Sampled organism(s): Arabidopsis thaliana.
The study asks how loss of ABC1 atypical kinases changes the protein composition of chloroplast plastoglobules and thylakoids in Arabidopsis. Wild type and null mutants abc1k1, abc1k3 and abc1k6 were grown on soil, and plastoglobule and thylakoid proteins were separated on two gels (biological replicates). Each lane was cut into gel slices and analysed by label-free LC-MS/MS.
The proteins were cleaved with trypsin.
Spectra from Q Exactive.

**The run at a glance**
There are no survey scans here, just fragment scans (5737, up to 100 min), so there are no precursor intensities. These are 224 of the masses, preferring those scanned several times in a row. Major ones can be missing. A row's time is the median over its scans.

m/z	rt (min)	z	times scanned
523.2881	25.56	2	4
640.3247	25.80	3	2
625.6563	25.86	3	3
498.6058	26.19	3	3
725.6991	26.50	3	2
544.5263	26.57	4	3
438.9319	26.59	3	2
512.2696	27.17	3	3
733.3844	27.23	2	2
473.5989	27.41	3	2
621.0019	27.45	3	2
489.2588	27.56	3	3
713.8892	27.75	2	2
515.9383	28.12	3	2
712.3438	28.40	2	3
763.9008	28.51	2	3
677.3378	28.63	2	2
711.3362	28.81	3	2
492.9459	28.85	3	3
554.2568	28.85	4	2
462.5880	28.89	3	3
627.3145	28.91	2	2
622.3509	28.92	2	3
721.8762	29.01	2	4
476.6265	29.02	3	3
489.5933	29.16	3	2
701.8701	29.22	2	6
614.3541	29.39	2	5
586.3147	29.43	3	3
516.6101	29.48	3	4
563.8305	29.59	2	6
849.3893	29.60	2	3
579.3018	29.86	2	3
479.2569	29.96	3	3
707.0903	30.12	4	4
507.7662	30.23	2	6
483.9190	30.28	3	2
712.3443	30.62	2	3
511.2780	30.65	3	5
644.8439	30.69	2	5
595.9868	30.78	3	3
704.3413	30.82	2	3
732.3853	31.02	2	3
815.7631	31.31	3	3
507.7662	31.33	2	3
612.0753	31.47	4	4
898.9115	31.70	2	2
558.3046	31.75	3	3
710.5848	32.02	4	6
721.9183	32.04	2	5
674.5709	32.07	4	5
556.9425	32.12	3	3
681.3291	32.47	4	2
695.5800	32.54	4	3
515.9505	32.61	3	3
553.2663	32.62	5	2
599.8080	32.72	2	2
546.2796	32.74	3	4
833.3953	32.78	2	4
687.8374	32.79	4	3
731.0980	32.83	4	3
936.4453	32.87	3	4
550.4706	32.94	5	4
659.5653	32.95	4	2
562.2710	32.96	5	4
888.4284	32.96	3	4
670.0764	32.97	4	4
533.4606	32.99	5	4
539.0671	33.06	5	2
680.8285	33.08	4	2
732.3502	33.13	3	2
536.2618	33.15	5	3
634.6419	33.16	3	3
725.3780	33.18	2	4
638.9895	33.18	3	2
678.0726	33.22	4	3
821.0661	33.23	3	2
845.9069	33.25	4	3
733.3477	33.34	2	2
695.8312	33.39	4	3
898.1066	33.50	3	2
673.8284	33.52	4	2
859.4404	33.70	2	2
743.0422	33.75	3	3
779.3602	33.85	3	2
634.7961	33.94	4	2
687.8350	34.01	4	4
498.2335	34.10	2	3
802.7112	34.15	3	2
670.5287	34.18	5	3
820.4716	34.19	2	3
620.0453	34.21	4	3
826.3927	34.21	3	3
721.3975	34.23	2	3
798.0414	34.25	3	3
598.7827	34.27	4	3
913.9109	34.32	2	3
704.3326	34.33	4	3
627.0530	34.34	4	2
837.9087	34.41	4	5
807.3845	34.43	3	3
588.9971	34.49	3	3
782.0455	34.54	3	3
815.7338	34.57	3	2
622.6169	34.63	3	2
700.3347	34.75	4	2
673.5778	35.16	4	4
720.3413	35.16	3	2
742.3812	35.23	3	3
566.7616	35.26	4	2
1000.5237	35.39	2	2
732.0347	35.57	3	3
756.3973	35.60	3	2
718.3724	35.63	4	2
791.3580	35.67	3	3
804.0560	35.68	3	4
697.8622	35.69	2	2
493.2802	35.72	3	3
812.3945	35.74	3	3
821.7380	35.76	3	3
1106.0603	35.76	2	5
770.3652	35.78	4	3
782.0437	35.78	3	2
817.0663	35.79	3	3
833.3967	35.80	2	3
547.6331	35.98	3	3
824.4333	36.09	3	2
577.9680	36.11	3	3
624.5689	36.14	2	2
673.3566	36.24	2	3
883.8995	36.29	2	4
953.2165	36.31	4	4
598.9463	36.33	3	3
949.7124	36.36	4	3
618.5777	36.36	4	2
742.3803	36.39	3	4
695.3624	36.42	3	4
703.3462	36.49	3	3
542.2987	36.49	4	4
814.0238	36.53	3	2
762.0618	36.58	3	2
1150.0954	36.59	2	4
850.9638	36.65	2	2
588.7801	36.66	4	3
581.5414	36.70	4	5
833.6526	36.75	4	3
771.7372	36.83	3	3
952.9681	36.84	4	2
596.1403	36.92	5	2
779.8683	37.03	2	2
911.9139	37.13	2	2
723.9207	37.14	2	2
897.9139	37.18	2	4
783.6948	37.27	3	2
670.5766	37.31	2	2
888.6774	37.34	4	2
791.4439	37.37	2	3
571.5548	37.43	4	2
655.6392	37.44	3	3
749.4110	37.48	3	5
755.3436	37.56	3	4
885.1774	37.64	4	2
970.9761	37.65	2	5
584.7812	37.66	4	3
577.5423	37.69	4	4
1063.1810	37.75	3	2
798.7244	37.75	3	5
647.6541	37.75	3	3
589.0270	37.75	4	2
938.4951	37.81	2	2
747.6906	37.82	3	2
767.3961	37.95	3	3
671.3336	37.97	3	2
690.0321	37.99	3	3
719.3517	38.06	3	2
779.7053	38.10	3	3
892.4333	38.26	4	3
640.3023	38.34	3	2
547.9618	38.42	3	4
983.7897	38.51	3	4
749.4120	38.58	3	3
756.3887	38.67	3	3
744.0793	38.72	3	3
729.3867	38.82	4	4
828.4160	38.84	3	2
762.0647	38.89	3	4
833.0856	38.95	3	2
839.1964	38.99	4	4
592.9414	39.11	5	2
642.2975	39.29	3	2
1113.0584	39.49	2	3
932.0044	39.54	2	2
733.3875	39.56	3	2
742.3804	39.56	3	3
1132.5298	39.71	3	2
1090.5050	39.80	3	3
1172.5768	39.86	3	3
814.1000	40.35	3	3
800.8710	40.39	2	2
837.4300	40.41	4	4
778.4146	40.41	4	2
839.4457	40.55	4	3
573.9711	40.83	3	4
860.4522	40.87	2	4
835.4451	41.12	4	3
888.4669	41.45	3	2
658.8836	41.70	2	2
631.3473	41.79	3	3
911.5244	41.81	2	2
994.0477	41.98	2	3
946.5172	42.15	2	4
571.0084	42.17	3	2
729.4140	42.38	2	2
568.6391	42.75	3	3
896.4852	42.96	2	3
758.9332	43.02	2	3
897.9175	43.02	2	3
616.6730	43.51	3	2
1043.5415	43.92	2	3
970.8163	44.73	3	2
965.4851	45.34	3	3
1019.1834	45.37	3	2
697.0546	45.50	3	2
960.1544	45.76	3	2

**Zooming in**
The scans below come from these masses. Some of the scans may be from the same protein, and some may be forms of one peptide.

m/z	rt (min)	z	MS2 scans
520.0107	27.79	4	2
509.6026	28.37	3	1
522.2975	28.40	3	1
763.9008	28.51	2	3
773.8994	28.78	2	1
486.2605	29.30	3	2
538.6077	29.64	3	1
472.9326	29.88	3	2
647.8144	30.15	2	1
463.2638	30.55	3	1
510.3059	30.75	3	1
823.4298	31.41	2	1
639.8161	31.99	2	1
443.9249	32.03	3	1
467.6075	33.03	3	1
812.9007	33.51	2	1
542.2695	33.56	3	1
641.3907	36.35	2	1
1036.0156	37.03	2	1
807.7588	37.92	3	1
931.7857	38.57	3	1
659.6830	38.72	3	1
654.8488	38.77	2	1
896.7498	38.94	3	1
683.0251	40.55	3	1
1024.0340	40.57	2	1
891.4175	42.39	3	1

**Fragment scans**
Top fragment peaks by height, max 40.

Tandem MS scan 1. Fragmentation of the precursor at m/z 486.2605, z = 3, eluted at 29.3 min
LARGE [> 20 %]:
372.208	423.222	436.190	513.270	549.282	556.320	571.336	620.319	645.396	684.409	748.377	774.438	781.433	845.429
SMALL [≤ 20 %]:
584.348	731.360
Ranked matches:
1) IVQGDVPQALM(+15.99)NR (0.99)
Protein: Chaperone protein ClpB3, chloroplastic (CLPB3, Q9LF37)
Peak identities: y7++ (423.222) | b5 (513.270) | y4 (549.282) | y5-CH4SO (556.320) | y5 (620.319) | y6 (748.377) | y7-CH4SO (781.433) | y7 (845.429)

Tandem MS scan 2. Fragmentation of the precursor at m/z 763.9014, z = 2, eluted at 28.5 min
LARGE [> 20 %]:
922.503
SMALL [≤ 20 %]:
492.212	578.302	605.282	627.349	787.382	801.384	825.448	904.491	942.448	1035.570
Ranked matches:
1) FSQEIPPTPGQPTK (0.90)
Protein: Puromycin-sensitive aminopeptidase (MPA1, Q8H0S9)
Peak identities: b4 (492.212) | y6 (627.349) | y8 (825.448) | y9-H2O (904.491) | y9 (922.503) | y10 (1035.570)

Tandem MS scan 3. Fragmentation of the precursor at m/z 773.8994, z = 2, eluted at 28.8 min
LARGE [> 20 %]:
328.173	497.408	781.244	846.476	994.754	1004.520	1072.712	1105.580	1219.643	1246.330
Ranked matches:
1) NNVNTSALTQSEIR (0.90)
Protein: Pre-mRNA-processing-splicing factor 8A (PRP8A, Q9SSD2)
Peak identities: y7 (846.476) | y9 (1004.520) | y10 (1105.580) | y11 (1219.643)

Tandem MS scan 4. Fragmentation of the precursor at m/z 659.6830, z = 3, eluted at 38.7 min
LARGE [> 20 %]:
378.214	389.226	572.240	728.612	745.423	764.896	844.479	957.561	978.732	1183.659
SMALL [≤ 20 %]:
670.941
Ranked matches:
1) TYIAPM(+15.99)TPELVEQVIEK (0.90)
Protein: Carbamoyl phosphate synthase arginine-specific large chain, chloroplastic (CARB, Q42601)
Peak identities: internal PM(+15.99)TPE (572.240) | y6 (745.423) | y13++ (764.896) | y7 (844.479) | y8 (957.561) | y10 (1183.659)

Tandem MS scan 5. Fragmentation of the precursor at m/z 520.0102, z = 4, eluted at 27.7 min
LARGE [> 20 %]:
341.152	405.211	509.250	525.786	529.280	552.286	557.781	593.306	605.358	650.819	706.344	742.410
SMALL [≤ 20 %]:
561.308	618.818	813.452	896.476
Ranked matches:
1) IYQFPQDAGPM(+15.99)AHPVRPH (0.75)
2) IYQFPQDAGP(+15.99)MAHPVRPH (0.20)
The fragments leave the site open.
Protein: Puromycin-sensitive aminopeptidase (MPA1, Q8H0S9)
Peak identities (first sequence): b3 (405.211) | y14+++ (509.250) | y10-CH4SO++ (525.786) | y9++ (529.280) | b4 (552.286) | y10++ (557.781) | y11-CH4SO++ (561.308) | y11++ (593.306) | y5 (605.358) | y12-CH4SO++ (618.818) | y12++ (650.819) | y13-NH3++ (706.344) | y6 (742.410) | y7 (813.452)

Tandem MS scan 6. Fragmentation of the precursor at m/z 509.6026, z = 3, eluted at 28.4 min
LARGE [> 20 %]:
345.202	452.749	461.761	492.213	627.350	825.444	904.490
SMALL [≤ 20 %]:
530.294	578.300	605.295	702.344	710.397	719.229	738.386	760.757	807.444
Same neutral mass as scan 2, at another charge and at about the same time. The peaks in common include scan 2's b4, y6 and y8.
Ranked matches:
1) FSQEIPPTPGQPTK (0.90)
Protein: Puromycin-sensitive aminopeptidase (MPA1, Q8H0S9)
Peak identities: y9-H2O++ (452.749) | y9++ (461.761) | b4 (492.213) | y5 (530.294) | b5 (605.295) | y6 (627.350) | b6 (702.344) | y7-H2O (710.397) | y8-H2O (807.444) | y8 (825.444) | y9-H2O (904.490)

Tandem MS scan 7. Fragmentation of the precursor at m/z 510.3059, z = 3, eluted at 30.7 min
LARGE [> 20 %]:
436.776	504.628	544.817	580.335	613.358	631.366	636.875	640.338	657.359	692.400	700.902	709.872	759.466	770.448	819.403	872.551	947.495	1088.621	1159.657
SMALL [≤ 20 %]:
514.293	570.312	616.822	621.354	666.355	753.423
Ranked matches:
1) KQLASELKEELLK (0.99)
Protein: Puromycin-sensitive aminopeptidase (MPA1, Q8H0S9)
Peak identities: y7++ (436.776) | p-NH3+++ (504.628) | b9++ (514.293) | y9++ (544.817) | b10-NH3++ (570.312) | y10++ (580.335) | y5-H2O (613.358) | y5 (631.366) | y11++ (636.875) | b6-NH3 (640.338) | b6 (657.359) | y12-NH3++ (692.400) | y12++ (700.902) | b7-NH3 (753.423) | y6 (759.466) | b7 (770.448) | y7 (872.551) | y9 (1088.621) | y10 (1159.657)

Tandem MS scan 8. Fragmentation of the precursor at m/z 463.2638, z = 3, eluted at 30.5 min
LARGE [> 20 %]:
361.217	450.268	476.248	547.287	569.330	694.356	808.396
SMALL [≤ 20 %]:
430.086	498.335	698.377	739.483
Ranked matches:
1) QKPIINFADSVR (0.90)
Protein: Protein transport protein SEC31 homolog B (SEC31B, Q8L611)
Peak identities: y3 (361.217) | b4-NH3 (450.268) | y4 (476.248) | y5 (547.287) | y6 (694.356) | y7 (808.396)

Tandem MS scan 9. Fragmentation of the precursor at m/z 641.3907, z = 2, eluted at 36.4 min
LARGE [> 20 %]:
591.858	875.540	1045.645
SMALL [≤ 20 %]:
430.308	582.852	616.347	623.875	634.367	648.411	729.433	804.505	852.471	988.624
Ranked matches:
1) VHGLAGVFALGLK (0.99)
Protein: Glycine dehydrogenase (decarboxylating) 2, mitochondrial (GLDP2, O80988)
Peak identities: y4 (430.308) | y12++ (591.858) | b7 (634.367) | y6 (648.411) | y8 (804.505) | b9 (852.471) | y9 (875.540) | y10 (988.624) | y11 (1045.645)

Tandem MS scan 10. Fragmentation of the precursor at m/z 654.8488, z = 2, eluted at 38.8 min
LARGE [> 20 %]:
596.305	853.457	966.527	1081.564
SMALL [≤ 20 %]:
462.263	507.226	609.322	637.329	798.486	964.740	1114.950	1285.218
Ranked matches:
1) VQDLPFFDTVK (0.99)
Protein: Glycine dehydrogenase (decarboxylating) 2, mitochondrial (GLDP2, O80988)
Peak identities: y4 (462.263) | internal PFFD (507.226) | y10-H2O++ (596.305) | y5 (609.322) | y7 (853.457) | y8 (966.527) | y9 (1081.564)

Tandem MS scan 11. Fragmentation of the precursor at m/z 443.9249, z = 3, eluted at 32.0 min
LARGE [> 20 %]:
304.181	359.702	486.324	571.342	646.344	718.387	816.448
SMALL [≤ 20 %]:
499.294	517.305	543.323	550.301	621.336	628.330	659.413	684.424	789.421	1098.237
Ranked matches:
1) RFPIGLEEQIK (0.99)
Protein: Stromal processing peptidase, chloroplastic (SPP, Q9FIH8)
Peak identities: b2 (304.181) | y4-H2O (499.294) | y4 (517.305) | b5 (571.342) | y5-H2O (628.330) | y5 (646.344) | b6 (684.424) | y7 (816.448)

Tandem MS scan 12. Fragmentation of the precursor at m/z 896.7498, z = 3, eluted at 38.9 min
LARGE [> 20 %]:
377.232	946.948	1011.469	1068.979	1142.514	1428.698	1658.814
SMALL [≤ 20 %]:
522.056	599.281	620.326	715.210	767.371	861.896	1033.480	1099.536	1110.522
Ranked matches:
1) FSGIFDEGLTESQMIEHM(+15.99)SDLASK (0.85)
2) other (0.15)
Protein: Glycine dehydrogenase (decarboxylating) 2, mitochondrial (GLDP2, O80988)
Peak identities: y6 (620.326) | y7 (767.371) | y15++ (861.896) | y17++ (946.948) | y18++ (1011.469) | y9 (1033.480) | y19++ (1068.979) | y20-CH4SO++ (1110.522) | y20++ (1142.514) | y13-CH4SO (1428.698)

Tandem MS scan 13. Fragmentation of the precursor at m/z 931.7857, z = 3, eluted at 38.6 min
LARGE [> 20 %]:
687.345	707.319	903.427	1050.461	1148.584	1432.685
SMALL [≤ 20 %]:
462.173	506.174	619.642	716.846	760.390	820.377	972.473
Ranked matches:
1) EEGYEVILINSNPATIM(+15.99)TDPETANR (0.60)
2) other (0.40)
Protein: Carbamoyl phosphate synthase arginine-specific large chain, chloroplastic (CARB, Q42601), if the peptide is right
Peak identities: y6 (687.345) | y13++ (716.846) | b7 (820.377) | y8 (903.427) | y9 (1050.461) | y13 (1432.685)

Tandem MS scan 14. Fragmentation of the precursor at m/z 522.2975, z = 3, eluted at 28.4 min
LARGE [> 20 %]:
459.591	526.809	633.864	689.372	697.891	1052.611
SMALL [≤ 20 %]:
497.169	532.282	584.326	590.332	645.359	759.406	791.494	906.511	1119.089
Ranked matches:
1) AVQVDPERPVLVDK (0.90)
Protein: Carbamoyl phosphate synthase arginine-specific large chain, chloroplastic (CARB, Q42601)
Peak identities: y9++ (526.809) | y10++ (584.326) | y11++ (633.864) | y12-NH3++ (689.372) | y12++ (697.891) | y9 (1052.611)

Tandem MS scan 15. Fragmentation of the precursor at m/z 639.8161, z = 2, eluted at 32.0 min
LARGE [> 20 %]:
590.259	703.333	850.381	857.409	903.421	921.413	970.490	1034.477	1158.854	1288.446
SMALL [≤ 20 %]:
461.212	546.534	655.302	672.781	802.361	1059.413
Ranked matches:
1) LMIAM(+15.99)LNGDER (0.99)
Protein: Stromal processing peptidase, chloroplastic (SPP, Q9FIH8)
Peak identities: y8++ (461.212) | y5 (590.259) | y6 (703.333) | y7 (850.381) | y8-H2O (903.421) | y8 (921.413) | y9 (1034.477)

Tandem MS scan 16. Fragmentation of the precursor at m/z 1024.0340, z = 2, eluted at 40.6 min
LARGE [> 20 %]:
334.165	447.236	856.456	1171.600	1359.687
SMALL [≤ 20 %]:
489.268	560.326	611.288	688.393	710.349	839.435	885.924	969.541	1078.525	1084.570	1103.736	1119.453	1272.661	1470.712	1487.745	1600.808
Ranked matches:
1) WFLLQSTSDIPGNVENVK (0.99)
Protein: Puromycin-sensitive aminopeptidase (MPA1, Q8H0S9)
Peak identities: b3 (447.236) | y4 (489.268) | b4 (560.326) | b5 (688.393) | y8-NH3 (839.435) | y8 (856.456) | y9 (969.541) | b9 (1078.525) | y10 (1084.570) | y11 (1171.600) | y12 (1272.661) | y13 (1359.687) | y14-NH3 (1470.712) | y14 (1487.745) | y15 (1600.808)

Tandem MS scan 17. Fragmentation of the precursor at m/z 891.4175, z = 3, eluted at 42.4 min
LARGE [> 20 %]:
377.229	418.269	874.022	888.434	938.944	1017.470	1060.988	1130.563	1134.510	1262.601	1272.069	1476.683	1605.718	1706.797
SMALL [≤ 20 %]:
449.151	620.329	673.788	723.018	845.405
Against scan 12, this peptide measures about 16.00 Da lighter. The peaks in common include scan 12's y6. Moved by the same mass, divided by the ion's charge: that scan's y9 to 1017.470, y17++ to 938.944, y19++ to 1060.988, y20++ to 1134.510.
Ranked matches:
1) FSGIFDEGLTESQMIEHMSDLASK (0.90)
Protein: Glycine dehydrogenase (decarboxylating) 2, mitochondrial (GLDP2, O80988)
Peak identities: y4 (418.269) | y6 (620.329) | y8 (888.434) | y17++ (938.944) | y9 (1017.470) | y19++ (1060.988) | y10 (1130.563) | y20++ (1134.510) | y13 (1476.683) | y14 (1605.718) | y15 (1706.797)

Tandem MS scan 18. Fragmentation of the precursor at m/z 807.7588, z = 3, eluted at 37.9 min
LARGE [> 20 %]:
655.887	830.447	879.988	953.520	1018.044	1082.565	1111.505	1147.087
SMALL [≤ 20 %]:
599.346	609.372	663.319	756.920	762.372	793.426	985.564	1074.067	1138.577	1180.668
Ranked matches:
1) KEEEFVFSDIPERPVPSLFR (0.90)
Protein: Puromycin-sensitive aminopeptidase (MPA1, Q8H0S9)
Peak identities: y10++ (599.346) | y11++ (655.887) | y13++ (756.920) | b6 (762.372) | y14++ (830.447) | y15++ (879.988) | y16++ (953.520) | y17++ (1018.044) | y18++ (1082.565) | b9 (1111.505) | y19-NH3++ (1138.577) | y19++ (1147.087)

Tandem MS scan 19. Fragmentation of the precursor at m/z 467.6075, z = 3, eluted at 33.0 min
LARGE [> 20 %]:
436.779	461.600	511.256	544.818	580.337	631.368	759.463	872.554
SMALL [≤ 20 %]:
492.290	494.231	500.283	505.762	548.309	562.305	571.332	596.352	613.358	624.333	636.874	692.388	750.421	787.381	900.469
Relative to scan 7, the neutral mass is about 128.10 Da lighter. Shared peaks include that scan's y5, y6, y7, y7++, y9++, y10++ and y11++.
Ranked matches:
1) QLASELKEELLK (0.99)
Protein: Puromycin-sensitive aminopeptidase (MPA1, Q8H0S9)
Peak identities: y7++ (436.779) | p-H2O+++ (461.600) | y8-H2O++ (492.290) | b9-H2O++ (505.762) | b5-H2O (511.256) | y9++ (544.818) | b10-H2O++ (562.305) | y10-H2O++ (571.332) | y10++ (580.337) | y5-H2O (613.358) | b6-H2O (624.333) | y5 (631.368) | y11++ (636.874) | y6 (759.463) | y7 (872.554)

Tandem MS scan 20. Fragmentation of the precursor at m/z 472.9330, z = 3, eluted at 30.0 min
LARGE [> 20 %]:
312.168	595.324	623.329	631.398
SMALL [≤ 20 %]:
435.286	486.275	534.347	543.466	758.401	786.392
Ranked matches:
1) RLESHYPVLFR (0.90)
Protein: Glycine dehydrogenase (decarboxylating) 2, mitochondrial (GLDP2, O80988)
Peak identities: b5++ (312.168) | b4 (486.275) | y4 (534.347) | b5 (623.329) | y5 (631.398) | a6 (758.401) | b6 (786.392)

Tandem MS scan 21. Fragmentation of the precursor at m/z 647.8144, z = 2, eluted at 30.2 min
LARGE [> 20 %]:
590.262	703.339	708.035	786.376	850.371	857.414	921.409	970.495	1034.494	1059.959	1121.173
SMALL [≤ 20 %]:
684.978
Against scan 15, this peptide measures about 16.00 Da heavier. The peaks in common include that scan's y6, y7, y8 and y9.
Ranked matches:
1) LM(+15.99)IAM(+15.99)LNGDER (0.99)
Protein: Stromal processing peptidase, chloroplastic (SPP, Q9FIH8)
Peak identities: y6 (703.339) | y7-CH4SO (786.376) | y7 (850.371) | y8-CH4SO (857.414) | y8 (921.409) | y9-CH4SO (970.495) | y9 (1034.494)

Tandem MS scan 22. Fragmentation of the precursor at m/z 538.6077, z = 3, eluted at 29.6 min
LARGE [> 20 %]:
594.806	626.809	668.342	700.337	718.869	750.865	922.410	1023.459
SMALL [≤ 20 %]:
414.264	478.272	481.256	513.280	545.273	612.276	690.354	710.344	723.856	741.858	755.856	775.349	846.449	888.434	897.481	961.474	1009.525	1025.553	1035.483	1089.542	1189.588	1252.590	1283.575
Ranked matches:
1) ITFYQDRPDIM(+15.99)AK (0.99)
Protein: Puromycin-sensitive aminopeptidase (MPA1, Q8H0S9)
Peak identities: y4 (478.272) | y9++ (545.273) | y10-CH4SO++ (594.806) | y10++ (626.809) | y11-CH4SO++ (668.342) | y6 (690.354) | y11++ (700.337) | y12-CH4SO++ (718.869) | y12-H2O++ (741.858) | y12++ (750.865) | y7 (846.449) | y8-CH4SO (897.481) | y8 (961.474) | y9 (1089.542) | y10 (1252.590)

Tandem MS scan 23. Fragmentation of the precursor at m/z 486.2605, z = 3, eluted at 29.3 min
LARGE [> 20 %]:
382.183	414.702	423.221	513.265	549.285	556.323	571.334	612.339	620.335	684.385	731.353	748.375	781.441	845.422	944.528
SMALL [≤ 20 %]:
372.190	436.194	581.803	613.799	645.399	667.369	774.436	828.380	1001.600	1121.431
The same precursor as scan 1 and at about the same time. Shared peaks include that scan's b5, y4, y6, y7 and y7++.
Ranked matches:
1) IVQGDVPQALM(+15.99)NR (0.90)
Protein: Chaperone protein ClpB3, chloroplastic (CLPB3, Q9LF37)
Peak identities: y7-NH3++ (414.702) | y7++ (423.221) | y3 (436.194) | b5 (513.265) | y4 (549.285) | y5-CH4SO (556.323) | b6 (612.339) | y11-H2O++ (613.799) | y6-NH3 (731.353) | y6 (748.375) | y7 (845.422)

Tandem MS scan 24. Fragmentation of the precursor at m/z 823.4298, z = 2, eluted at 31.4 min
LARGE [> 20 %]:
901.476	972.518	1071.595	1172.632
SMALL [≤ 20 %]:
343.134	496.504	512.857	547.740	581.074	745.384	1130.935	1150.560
Ranked matches:
1) TGDSITVAPAQTLTDR (0.90)
Protein: Carbamoyl phosphate synthase arginine-specific large chain, chloroplastic (CARB, Q42601)
Peak identities: b4-H2O (343.134) | b8 (745.384) | y8 (901.476) | y9 (972.518) | y10 (1071.595) | y11 (1172.632)

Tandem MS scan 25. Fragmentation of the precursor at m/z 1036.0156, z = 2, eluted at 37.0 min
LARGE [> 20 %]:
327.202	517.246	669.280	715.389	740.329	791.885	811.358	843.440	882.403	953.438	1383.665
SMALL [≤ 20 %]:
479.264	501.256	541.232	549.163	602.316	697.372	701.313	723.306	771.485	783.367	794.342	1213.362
Ranked matches:
1) NLVC(+71.04)TLQPANEEQAAAAVSA (0.40)
2) other (0.60)
Protein: Glycine dehydrogenase (decarboxylating) 2, mitochondrial (GLDP2, O80988), if the peptide is right
Peak identities: b3 (327.202) | b4 (501.256) | internal C(+71.04)TLQ (517.246) | internal PANEE (541.232) | b6-H2O (697.372) | b6 (715.389) | b7 (843.440) | b12 (1383.665)

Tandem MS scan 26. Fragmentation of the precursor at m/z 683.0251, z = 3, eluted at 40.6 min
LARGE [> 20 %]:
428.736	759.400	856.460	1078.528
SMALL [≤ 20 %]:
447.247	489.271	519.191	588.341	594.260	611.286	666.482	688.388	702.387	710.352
Same neutral mass as scan 16, at another charge and at about the same time. The peaks in common include that scan's b3, b5, b9, y4 and y8.
Ranked matches:
1) WFLLQSTSDIPGNVENVK (0.90)
Protein: Puromycin-sensitive aminopeptidase (MPA1, Q8H0S9)
Peak identities: y8++ (428.736) | b3 (447.247) | y4 (489.271) | y5 (588.341) | internal PGNVEN (611.286) | b5 (688.388) | y6 (702.387) | y7 (759.400) | y8 (856.460) | b9 (1078.528)

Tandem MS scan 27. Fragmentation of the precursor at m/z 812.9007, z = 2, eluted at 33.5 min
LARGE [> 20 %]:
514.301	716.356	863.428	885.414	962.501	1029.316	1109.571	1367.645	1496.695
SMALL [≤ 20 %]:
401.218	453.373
Ranked matches:
1) KEEEFVFSDIPER (0.99)
Protein: Puromycin-sensitive aminopeptidase (MPA1, Q8H0S9)
Peak identities: y3 (401.218) | y4 (514.301) | y6 (716.356) | y7 (863.428) | y8 (962.501) | y9 (1109.571) | y11 (1367.645) | y12 (1496.695)

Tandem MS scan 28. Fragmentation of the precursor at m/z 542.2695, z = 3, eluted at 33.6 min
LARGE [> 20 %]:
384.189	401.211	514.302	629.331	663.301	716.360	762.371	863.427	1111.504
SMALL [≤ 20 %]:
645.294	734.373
The same neutral mass as scan 27, at another charge and at about the same time. The peaks in common include scan 27's y3, y4, y6 and y7.
Ranked matches:
1) KEEEFVFSDIPER (0.99)
Protein: Puromycin-sensitive aminopeptidase (MPA1, Q8H0S9)
Peak identities: y3-NH3 (384.189) | y3 (401.211) | y4 (514.302) | y5 (629.331) | b5-H2O (645.294) | b5 (663.301) | y6 (716.360) | a6 (734.373) | b6 (762.371) | y7 (863.427) | b9 (1111.504)

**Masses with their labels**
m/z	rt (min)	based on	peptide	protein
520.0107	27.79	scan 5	IYQFPQDAGPM(+15.99)AHPVRPH (site uncertain)	MPA1
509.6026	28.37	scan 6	FSQEIPPTPGQPTK	MPA1
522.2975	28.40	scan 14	AVQVDPERPVLVDK	CARB
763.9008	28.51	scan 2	FSQEIPPTPGQPTK	MPA1
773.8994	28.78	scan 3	NNVNTSALTQSEIR	PRP8A
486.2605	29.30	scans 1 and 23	IVQGDVPQALM(+15.99)NR	CLPB3
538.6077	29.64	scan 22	ITFYQDRPDIM(+15.99)AK	MPA1
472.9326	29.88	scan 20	RLESHYPVLFR	GLDP2
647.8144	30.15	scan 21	LM(+15.99)IAM(+15.99)LNGDER	SPP
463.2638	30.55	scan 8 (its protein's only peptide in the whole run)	QKPIINFADSVR	SEC31B (rests on one peptide)
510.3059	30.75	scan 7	KQLASELKEELLK	MPA1
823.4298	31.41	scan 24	TGDSITVAPAQTLTDR	CARB
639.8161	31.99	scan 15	LMIAM(+15.99)LNGDER	SPP
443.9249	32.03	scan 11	RFPIGLEEQIK	SPP
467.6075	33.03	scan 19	QLASELKEELLK	MPA1
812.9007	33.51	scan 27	KEEEFVFSDIPER	MPA1
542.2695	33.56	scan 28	KEEEFVFSDIPER	MPA1
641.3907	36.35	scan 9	VHGLAGVFALGLK	GLDP2
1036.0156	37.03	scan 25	NLVC(+71.04)TLQPANEEQAAAAVSA (only a guess)	GLDP2, if the peptide is right
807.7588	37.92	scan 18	KEEEFVFSDIPERPVPSLFR	MPA1
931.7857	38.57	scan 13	EEGYEVILINSNPATIM(+15.99)TDPETANR (uncertain)	CARB, if the peptide is right
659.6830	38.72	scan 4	TYIAPM(+15.99)TPELVEQVIEK	CARB
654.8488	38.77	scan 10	VQDLPFFDTVK	GLDP2
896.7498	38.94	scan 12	FSGIFDEGLTESQMIEHM(+15.99)SDLASK	GLDP2
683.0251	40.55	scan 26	WFLLQSTSDIPGNVENVK	MPA1
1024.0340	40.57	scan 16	WFLLQSTSDIPGNVENVK	MPA1
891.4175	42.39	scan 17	FSGIFDEGLTESQMIEHMSDLASK	GLDP2

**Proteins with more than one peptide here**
- Scans 2, 5, 6, 7, 16, 18, 19, 22, 26, 27 and 28: 8 peptides of Puromycin-sensitive aminopeptidase (MPA1, Q8H0S9). These scans cover residues 132-144, 354-371, 469-482, 527-546, 658-670 and 762-779 of its 883 residues.
- Scans 4, 14 and 24: 3 peptides of Carbamoyl phosphate synthase arginine-specific large chain, chloroplastic (CARB, Q42601). These scans cover residues 155-171, 336-351 and 844-857 of its 1187 residues. Scan 13 may belong here too.
- Scans 9, 10, 12, 17 and 20: 4 peptides of Glycine dehydrogenase (decarboxylating) 2, mitochondrial (GLDP2, O80988). These scans cover residues 127-150, 437-449, 456-466 and 872-882 of its 1044 residues. Scan 25 may belong here too.
- Scans 11, 15 and 21: 2 peptides of Stromal processing peptidase, chloroplastic (SPP, Q9FIH8). These scans cover residues 349-359 and 907-917 of its 1265 residues.